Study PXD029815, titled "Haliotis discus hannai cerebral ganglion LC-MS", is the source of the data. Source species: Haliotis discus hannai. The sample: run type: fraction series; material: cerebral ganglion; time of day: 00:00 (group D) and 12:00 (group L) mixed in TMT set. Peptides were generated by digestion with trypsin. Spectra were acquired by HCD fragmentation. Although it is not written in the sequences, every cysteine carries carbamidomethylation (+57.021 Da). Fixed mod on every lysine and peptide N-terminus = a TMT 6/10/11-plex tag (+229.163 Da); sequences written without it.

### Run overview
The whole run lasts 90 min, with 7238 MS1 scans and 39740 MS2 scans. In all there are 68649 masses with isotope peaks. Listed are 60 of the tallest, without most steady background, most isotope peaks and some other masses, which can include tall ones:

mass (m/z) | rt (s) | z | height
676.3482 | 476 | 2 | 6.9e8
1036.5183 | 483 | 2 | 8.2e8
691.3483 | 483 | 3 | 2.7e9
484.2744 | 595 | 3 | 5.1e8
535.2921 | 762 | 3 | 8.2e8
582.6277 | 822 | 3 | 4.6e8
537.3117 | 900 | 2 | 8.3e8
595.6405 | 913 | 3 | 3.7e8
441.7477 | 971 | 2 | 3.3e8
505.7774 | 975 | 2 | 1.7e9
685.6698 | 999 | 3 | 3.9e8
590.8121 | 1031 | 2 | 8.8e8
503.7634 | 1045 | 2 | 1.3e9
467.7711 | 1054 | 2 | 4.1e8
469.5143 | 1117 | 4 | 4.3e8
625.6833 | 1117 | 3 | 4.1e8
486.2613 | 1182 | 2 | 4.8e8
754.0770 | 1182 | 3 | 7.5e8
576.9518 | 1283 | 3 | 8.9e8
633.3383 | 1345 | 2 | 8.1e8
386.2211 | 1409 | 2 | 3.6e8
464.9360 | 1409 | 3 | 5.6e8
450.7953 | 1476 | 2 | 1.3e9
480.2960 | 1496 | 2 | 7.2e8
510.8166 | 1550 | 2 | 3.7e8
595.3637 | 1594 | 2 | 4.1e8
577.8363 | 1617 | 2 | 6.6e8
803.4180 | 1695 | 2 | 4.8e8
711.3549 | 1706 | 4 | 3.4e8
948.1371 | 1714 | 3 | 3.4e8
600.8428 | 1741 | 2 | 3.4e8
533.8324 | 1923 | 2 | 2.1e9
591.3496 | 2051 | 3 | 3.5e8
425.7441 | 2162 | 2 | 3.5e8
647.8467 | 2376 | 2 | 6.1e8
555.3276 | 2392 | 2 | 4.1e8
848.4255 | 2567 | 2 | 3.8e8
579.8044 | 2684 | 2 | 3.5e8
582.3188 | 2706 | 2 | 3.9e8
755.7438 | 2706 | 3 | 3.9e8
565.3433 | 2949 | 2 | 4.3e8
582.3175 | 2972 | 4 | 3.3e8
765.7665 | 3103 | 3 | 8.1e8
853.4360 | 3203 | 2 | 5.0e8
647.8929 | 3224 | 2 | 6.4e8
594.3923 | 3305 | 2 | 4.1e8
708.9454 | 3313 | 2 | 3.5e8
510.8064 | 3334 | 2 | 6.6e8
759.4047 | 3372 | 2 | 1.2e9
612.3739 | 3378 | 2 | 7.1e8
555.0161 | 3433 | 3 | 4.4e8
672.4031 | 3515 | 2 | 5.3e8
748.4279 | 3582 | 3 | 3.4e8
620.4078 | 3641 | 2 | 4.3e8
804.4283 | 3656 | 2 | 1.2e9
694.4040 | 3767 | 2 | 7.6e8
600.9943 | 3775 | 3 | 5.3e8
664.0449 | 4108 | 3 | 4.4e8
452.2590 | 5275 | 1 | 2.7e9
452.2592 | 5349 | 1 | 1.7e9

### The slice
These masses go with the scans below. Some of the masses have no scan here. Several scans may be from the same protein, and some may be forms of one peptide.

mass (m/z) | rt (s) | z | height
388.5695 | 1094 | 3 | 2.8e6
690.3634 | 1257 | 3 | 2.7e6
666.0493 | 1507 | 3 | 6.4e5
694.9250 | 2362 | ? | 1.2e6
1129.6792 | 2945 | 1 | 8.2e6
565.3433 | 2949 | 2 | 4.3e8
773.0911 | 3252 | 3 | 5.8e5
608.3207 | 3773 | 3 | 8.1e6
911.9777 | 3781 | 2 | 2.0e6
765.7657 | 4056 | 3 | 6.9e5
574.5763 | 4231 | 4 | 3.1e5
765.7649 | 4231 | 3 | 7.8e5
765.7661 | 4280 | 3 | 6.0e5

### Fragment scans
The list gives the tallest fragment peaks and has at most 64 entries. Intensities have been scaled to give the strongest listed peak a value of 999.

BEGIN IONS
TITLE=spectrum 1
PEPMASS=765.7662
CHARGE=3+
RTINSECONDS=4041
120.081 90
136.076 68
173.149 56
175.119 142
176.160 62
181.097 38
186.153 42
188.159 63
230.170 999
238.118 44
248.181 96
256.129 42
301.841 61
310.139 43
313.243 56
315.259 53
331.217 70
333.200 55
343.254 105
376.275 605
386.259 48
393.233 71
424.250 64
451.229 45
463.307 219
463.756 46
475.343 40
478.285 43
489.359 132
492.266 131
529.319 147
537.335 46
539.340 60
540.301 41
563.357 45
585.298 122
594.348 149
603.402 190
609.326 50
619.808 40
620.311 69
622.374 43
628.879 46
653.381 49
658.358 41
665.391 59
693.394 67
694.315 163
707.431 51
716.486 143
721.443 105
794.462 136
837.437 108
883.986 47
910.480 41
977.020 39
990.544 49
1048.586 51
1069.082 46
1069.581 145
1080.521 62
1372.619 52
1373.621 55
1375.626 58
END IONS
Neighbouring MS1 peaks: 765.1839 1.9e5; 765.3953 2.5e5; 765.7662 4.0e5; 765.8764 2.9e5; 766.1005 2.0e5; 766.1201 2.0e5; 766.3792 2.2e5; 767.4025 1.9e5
Assignment: LADELKQEQENYK - 0.99
Explained peaks: 376.28: y1, 539.34: y2, 653.38: y3, 910.48: y5, 883.99: y10++, 977.02: y12++, 343.25: b1, 529.32: b3, 658.36: b4, 628.88: b7++, 315.26: a1, 136.08: imm(Y), 230.17: intact tag

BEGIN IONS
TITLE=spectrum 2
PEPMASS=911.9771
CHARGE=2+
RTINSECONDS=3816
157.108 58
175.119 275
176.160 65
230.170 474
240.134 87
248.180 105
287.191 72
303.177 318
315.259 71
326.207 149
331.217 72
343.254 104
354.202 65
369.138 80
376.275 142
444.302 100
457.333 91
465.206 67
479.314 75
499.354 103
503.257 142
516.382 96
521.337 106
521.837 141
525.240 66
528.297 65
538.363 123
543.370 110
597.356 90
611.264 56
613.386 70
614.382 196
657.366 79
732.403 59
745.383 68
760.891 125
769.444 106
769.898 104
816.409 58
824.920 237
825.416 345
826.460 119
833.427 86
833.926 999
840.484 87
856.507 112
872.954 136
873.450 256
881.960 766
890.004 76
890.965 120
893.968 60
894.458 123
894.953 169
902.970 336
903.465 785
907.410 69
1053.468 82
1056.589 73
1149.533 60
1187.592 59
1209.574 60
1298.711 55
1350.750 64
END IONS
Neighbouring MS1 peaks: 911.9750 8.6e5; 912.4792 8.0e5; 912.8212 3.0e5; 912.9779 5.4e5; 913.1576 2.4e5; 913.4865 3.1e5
Assignment: IRDLEAELEAEQR with a sodium ion in place of a proton (+21.982 Da); the site is not settled - 0.90
Explained peaks: 175.12: y1, 303.18: y2, 503.26: y4, 1209.57: y10, 343.25: b1, 499.35: b2, 614.38: b3, 856.51: b5, 1056.59: b7, 760.89: b11++, 824.92: b12++, 157.11: y1-H2O, 597.36: b3-NH3, 816.41: b12-NH3++, 315.26: a1, 902.97: precursor-H2O++, 903.47: precursor-NH3++, 230.17: intact tag, 825.42: b12++ isotope

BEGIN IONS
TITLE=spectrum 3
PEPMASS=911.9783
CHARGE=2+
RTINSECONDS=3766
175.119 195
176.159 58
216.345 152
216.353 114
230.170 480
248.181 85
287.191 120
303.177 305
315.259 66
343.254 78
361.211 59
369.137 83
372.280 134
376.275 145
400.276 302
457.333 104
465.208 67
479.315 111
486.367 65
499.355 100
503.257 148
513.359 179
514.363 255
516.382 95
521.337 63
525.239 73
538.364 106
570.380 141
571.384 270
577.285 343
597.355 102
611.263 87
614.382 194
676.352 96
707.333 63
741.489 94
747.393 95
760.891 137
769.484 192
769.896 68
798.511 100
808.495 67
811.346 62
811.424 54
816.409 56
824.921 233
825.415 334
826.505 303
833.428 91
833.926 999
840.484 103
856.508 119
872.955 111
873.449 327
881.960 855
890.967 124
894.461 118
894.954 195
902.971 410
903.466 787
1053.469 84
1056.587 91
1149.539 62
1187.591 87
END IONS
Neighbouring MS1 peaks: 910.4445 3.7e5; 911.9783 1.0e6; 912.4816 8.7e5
The same precursor as scan 2. Shared peaks include scan 2's b3, b5, b7, b11++, b12++, y1, y2 and y4.
Assignment: IRDLEAELEAEQR and a sodium ion in place of a proton (+21.982 Da), position not fixed by the fragments - 0.90
Explained peaks: 175.12: y1, 303.18: y2, 503.26: y4, 343.25: b1, 499.36: b2, 614.38: b3, 856.51: b5, 1056.59: b7, 760.89: b11++, 824.92: b12++, 597.36: b3-NH3, 816.41: b12-NH3++, 315.26: a1, 902.97: precursor-H2O++, 903.47: precursor-NH3++, 230.17: intact tag, 825.42: b12++ isotope

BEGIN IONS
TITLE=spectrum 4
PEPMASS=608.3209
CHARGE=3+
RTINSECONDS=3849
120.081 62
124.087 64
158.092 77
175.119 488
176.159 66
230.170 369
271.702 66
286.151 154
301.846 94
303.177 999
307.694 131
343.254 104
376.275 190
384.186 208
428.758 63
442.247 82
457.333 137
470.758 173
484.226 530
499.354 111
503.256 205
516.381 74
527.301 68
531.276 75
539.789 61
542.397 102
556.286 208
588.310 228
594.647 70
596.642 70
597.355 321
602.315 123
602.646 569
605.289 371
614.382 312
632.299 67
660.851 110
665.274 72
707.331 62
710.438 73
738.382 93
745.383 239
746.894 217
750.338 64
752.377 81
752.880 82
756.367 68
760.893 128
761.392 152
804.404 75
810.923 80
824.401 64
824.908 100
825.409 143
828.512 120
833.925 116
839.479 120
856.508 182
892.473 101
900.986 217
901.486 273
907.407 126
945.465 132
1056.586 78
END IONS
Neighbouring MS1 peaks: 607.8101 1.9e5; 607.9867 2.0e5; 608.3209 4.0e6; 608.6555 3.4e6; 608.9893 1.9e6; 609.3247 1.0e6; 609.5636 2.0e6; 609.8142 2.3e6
The same neutral mass as scan 3, at another charge. The peaks in common include that scan's b2, b3, b5, b7, b11++, y1, y2 and y4.
Assignment: IRDLEAELEAEQR and a sodium ion in place of a proton (+21.982 Da), position not fixed by the fragments - 0.90
Explained peaks: 175.12: y1, 303.18: y2, 503.26: y4, 384.19: y6++, 484.23: y8++, 605.29: y10++, 343.25: b1, 499.35: b2, 614.38: b3, 307.69: b3++, 856.51: b5, 428.76: b5++, 1056.59: b7, 660.85: b9++, 760.89: b11++, 158.09: y1-NH3, 286.15: y2-NH3, 750.34: y6-NH3, 597.36: b3-NH3, 710.44: b4-NH3, 839.48: b5-NH3, 752.38: b11-NH3++, 828.51: a5, 602.32: precursor-H2O+++, 602.65: precursor-NH3+++, 230.17: intact tag, 752.88: b11-NH3++ isotope, 761.39: b11++ isotope

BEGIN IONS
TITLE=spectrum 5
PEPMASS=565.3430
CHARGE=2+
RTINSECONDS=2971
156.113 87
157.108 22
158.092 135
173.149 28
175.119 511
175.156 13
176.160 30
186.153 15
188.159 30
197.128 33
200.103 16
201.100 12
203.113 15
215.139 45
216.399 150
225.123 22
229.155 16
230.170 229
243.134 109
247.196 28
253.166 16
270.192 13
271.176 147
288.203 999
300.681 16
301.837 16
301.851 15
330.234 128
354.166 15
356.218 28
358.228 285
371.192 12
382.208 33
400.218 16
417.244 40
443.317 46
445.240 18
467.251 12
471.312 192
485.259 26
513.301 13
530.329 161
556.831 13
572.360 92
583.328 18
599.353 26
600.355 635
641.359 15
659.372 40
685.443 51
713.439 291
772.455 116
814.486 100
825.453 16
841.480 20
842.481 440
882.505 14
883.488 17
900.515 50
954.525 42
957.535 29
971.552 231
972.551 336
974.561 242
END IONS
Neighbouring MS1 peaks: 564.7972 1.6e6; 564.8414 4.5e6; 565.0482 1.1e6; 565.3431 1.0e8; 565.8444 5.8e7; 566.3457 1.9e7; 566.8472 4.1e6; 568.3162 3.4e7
Assignment: QLEIEIR - 0.99
Explained peaks: 175.12: y1, 288.20: y2, 417.24: y3, 530.33: y4, 659.37: y5, 772.46: y6, 358.23: b1, 471.31: b2, 600.36: b3, 713.44: b4, 842.48: b5, 157.11: y1-H2O, 158.09: y1-NH3, 270.19: y2-H2O, 271.18: y2-NH3, 400.22: y3-NH3, 513.30: y4-NH3, 641.36: y5-H2O, 583.33: b3-NH3, 825.45: b5-NH3, 330.23: a1, 443.32: a2, 572.36: a3, 685.44: a4, 814.49: a5, 556.83: precursor-NH3++, 215.14: int. LE-CO, 225.12: int. LE-H2O, 243.13: int. LE, 356.22: int. LEI, 485.26: int. LEIE, 230.17: intact tag

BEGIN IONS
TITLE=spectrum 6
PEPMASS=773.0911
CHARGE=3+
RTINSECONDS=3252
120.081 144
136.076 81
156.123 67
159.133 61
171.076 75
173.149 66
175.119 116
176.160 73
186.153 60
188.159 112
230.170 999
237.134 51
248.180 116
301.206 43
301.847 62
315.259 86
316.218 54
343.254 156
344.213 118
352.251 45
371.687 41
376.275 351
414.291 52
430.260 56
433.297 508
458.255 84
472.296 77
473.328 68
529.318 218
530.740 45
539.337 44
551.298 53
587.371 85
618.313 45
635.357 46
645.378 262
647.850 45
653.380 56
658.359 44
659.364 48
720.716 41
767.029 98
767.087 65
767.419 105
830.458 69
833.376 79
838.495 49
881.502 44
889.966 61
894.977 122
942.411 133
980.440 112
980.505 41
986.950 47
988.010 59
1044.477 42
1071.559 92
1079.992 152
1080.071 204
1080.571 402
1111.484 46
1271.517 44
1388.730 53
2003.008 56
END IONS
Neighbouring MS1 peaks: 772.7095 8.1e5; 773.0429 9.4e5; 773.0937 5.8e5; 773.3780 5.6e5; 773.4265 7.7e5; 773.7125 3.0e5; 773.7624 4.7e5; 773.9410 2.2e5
Compared with scan 1, the neutral mass is about 21.97 Da heavier. The peaks in common include that scan's b1, b3, b4, y1, y2 and y3. Shifted by that mass, divided by the ion's charge: scan 1's y10++ to 894.98, y12++ to 988.01.
Assignment: LADELKQEQENYK with a sodium ion in place of a proton (+21.982 Da); the site is not settled - 0.90
Explained peaks: 376.28: y1, 539.34: y2, 653.38: y3, 830.46: y9++, 894.98: y10++, 988.01: y12++, 343.25: b1, 414.29: b2, 529.32: b3, 658.36: b4, 889.97: b11++, 1044.48: y6-NH3, 315.26: a1, 767.09: precursor-H2O+++, 767.42: precursor-NH3+++, 136.08: imm(Y), 230.17: intact tag

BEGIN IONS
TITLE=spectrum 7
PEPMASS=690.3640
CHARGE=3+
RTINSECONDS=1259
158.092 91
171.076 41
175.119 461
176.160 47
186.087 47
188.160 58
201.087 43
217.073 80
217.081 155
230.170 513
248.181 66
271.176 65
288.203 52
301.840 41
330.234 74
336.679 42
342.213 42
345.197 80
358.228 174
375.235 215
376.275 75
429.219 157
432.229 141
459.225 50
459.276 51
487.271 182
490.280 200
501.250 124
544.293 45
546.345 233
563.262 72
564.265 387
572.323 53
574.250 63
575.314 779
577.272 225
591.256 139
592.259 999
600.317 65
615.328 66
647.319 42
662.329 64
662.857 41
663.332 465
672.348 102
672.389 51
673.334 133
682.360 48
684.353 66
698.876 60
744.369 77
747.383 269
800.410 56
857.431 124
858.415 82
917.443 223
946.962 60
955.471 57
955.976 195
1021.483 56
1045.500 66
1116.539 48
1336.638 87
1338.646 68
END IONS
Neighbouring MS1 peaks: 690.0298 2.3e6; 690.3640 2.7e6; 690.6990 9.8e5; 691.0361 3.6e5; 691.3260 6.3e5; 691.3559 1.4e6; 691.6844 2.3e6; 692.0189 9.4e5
Assignment: QEQENYKN[+0.9840]AESLR with an M+1 precursor - 0.90
Explained peaks: 175.12: y1, 288.20: y2, 375.24: y3, 575.31: y5, 662.86: y9++, 358.23: b1, 487.27: b2, 615.33: b3, 744.37: b4, 858.42: b5, 1021.48: b6, 747.38: b8++, 158.09: y1-NH3, 271.18: y2-NH3, 330.23: a1, 459.28: a2, 684.35: precursor-NH3+++, 230.17: intact tag

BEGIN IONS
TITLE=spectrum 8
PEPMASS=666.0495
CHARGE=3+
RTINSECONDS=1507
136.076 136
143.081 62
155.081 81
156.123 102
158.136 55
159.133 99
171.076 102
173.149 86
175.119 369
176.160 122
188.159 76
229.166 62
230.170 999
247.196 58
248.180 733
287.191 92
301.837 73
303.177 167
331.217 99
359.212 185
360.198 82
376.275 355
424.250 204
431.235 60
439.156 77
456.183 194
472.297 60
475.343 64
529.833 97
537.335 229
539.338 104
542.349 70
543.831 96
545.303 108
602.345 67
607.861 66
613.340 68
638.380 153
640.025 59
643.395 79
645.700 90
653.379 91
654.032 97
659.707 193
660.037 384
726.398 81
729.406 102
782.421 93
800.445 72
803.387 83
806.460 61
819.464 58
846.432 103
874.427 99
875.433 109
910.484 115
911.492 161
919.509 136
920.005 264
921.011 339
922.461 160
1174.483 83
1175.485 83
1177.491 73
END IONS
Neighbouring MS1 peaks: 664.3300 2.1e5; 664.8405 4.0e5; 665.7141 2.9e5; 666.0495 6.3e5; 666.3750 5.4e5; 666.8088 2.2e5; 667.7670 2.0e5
Against scan 1, the neutral mass is about 299.15 Da lighter. Recurring here: scan 1's y1, y2, y3 and y5. Shifted by that mass: scan 1's b4 to 359.21 (b1 here).
Assignment: ELKQEQENYK - 0.99
Explained peaks: 376.28: y1, 539.34: y2, 653.38: y3, 782.42: y4, 910.48: y5, 819.46: y9++, 359.21: b1, 472.30: b2, 543.83: b5++, 607.86: b6++, 729.41: b8++, 331.22: a1, 660.04: precursor-H2O+++, 136.08: imm(Y), 230.17: intact tag

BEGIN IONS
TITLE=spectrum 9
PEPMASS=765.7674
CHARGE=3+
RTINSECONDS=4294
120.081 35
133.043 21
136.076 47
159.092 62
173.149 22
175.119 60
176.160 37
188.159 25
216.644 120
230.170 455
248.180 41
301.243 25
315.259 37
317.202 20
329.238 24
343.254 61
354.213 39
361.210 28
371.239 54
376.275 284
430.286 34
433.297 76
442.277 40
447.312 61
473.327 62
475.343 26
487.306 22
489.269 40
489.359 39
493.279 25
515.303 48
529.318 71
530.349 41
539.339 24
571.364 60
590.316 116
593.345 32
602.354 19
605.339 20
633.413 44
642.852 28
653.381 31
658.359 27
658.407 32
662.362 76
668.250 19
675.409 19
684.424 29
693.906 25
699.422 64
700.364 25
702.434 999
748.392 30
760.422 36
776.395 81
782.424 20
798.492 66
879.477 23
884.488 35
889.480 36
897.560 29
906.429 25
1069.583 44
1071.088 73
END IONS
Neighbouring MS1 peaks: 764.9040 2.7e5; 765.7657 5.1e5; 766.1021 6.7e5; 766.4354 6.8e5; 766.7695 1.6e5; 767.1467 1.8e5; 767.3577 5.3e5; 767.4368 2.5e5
Same precursor as scan 1, but 4 min later. Shared peaks include that scan's b1, b3, b4, y1, y2 and y3.
Assignment: LADELKQEQENYK - 0.90
Explained peaks: 376.28: y1, 539.34: y2, 653.38: y3, 782.42: y4, 343.25: b1, 529.32: b3, 658.36: b4, 315.26: a1, 136.08: imm(Y), 230.17: intact tag

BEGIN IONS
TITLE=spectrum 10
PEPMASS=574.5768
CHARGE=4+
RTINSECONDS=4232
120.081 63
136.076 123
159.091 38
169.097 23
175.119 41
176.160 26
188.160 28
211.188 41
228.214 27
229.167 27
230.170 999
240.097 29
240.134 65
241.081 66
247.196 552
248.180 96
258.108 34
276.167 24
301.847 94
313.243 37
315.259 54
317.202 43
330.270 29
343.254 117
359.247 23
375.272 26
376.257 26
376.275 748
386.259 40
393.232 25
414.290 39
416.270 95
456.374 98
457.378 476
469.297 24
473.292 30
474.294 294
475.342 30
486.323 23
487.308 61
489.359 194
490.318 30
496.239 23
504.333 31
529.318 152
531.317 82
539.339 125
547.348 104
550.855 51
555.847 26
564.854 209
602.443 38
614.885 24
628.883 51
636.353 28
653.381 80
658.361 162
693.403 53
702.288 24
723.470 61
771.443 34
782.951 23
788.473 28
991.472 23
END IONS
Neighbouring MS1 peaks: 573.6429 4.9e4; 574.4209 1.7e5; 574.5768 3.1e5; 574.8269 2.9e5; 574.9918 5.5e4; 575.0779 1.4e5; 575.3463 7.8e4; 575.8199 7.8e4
The same neutral mass as scan 1, in a different charge state, but 3 min later. The peaks in common include scan 1's b1, b3, b4, b7++, y1, y2 and y3.
Assignment: LADELKQEQENYK - 0.99
Explained peaks: 376.28: y1, 539.34: y2, 653.38: y3, 343.25: b1, 414.29: b2, 529.32: b3, 658.36: b4, 771.44: b5, 564.85: b6++, 628.88: b7++, 693.40: b8++, 359.25: y1-NH3, 636.35: y3-NH3, 555.85: b6-H2O++, 315.26: a1, 136.08: imm(Y), 230.17: intact tag

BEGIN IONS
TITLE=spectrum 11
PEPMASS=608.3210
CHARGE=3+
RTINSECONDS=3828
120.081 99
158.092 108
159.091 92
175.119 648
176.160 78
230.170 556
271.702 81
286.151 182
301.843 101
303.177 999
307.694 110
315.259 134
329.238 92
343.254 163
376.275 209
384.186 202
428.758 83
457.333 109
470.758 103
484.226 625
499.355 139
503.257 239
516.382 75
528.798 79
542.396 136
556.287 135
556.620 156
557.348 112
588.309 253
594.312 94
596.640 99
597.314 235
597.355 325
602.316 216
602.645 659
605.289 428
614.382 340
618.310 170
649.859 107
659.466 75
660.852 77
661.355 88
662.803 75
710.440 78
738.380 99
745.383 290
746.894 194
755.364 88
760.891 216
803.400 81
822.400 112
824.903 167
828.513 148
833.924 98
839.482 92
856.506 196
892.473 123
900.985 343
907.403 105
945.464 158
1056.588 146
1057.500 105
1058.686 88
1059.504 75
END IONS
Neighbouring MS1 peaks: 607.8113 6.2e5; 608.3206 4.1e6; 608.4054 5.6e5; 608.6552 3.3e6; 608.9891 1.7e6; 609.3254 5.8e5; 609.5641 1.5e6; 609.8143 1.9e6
Same precursor as scan 4 and at about the same time. A modification may sit on another residue here, which would move the fragments between the two sites. The peaks in common include scan 4's b5++, b7, b11++, y1, y2, y6++, y8++ and y10++.
Assignment: IRDLEAELEAEQR with a sodium ion in place of a proton (+21.982 Da); the site is not settled - 0.90
Explained peaks: 175.12: y1, 303.18: y2, 384.19: y6++, 484.23: y8++, 605.29: y10++, 662.80: y11++, 343.25: b1, 499.36: b2, 614.38: b3, 307.69: b3++, 856.51: b5, 428.76: b5++, 1056.59: b7, 528.80: b7++, 649.86: b9++, 760.89: b11++, 158.09: y1-NH3, 286.15: y2-NH3, 597.36: b3-NH3, 710.44: b4-NH3, 839.48: b5-NH3, 315.26: a1, 828.51: a5, 602.32: precursor-H2O+++, 602.65: precursor-NH3+++, 230.17: intact tag

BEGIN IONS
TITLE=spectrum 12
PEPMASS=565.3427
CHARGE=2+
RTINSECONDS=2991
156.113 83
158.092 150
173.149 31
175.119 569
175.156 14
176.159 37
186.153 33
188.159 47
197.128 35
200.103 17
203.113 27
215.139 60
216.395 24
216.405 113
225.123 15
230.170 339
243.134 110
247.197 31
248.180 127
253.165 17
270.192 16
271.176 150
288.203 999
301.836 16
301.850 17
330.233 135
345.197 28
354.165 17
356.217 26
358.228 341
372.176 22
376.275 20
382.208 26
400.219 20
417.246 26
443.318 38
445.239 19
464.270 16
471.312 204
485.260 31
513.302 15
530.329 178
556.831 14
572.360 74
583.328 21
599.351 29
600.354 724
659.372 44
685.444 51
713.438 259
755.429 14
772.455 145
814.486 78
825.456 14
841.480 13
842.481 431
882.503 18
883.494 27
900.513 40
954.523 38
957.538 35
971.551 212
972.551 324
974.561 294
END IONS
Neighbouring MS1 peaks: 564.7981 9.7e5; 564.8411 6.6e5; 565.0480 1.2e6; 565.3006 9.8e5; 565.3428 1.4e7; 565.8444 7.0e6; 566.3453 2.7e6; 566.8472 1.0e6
The same precursor as scan 5 and at about the same time. Recurring here: scan 5's b4, b5, y1, y2, y3, y4, y5 and y6.
Assignment: QLEIEIR - 0.99
Explained peaks: 175.12: y1, 288.20: y2, 417.25: y3, 530.33: y4, 659.37: y5, 772.46: y6, 358.23: b1, 471.31: b2, 600.35: b3, 713.44: b4, 842.48: b5, 158.09: y1-NH3, 270.19: y2-H2O, 271.18: y2-NH3, 400.22: y3-NH3, 513.30: y4-NH3, 755.43: y6-NH3, 583.33: b3-NH3, 825.46: b5-NH3, 330.23: a1, 443.32: a2, 572.36: a3, 685.44: a4, 814.49: a5, 556.83: precursor-NH3++, 215.14: int. LE-CO, 225.12: int. LE-H2O, 243.13: int. LE, 354.17: int. EIE-H2O, 356.22: int. LEI, 372.18: int. EIE, 485.26: int. LEIE, 230.17: intact tag

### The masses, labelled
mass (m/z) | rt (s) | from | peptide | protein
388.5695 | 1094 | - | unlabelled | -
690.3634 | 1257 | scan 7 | QEQENYKN[+0.9840]AESLR with an M+1 precursor | Paramyosin (A0A286QYA2)
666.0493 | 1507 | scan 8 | ELKQEQENYK | Paramyosin (A0A286QYA2)
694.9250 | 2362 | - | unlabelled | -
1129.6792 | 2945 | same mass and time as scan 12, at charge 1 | QLEIEIR | Paramyosin (A0A286QYA2)
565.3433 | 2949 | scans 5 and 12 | QLEIEIR | Paramyosin (A0A286QYA2)
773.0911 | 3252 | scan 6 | LADELKQEQENYK with a sodium ion in place of a proton (+21.982 Da) (unlocalised) | Paramyosin (A0A286QYA2)
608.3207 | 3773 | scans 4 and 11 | IRDLEAELEAEQR + a sodium ion in place of a proton (+21.982 Da) (site open) | Paramyosin (A0A286QYA2)
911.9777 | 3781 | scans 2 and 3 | IRDLEAELEAEQR, carrying a sodium ion in place of a proton (+21.982 Da) at an undetermined site | Paramyosin (A0A286QYA2)
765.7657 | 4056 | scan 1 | LADELKQEQENYK | Paramyosin (A0A286QYA2)
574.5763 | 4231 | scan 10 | LADELKQEQENYK | Paramyosin (A0A286QYA2)
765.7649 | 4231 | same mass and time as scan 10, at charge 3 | LADELKQEQENYK | Paramyosin (A0A286QYA2)
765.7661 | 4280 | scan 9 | LADELKQEQENYK | Paramyosin (A0A286QYA2)

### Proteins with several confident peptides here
- Scans 1, 2, 3, 4, 5, 6, 7, 8, 9, 10, 11 and 12: 5 peptides of Paramyosin (A0A286QYA2, Haliotis discus). These scans cover residues 688-706, 708-714 and 742-754 of its 860 residues.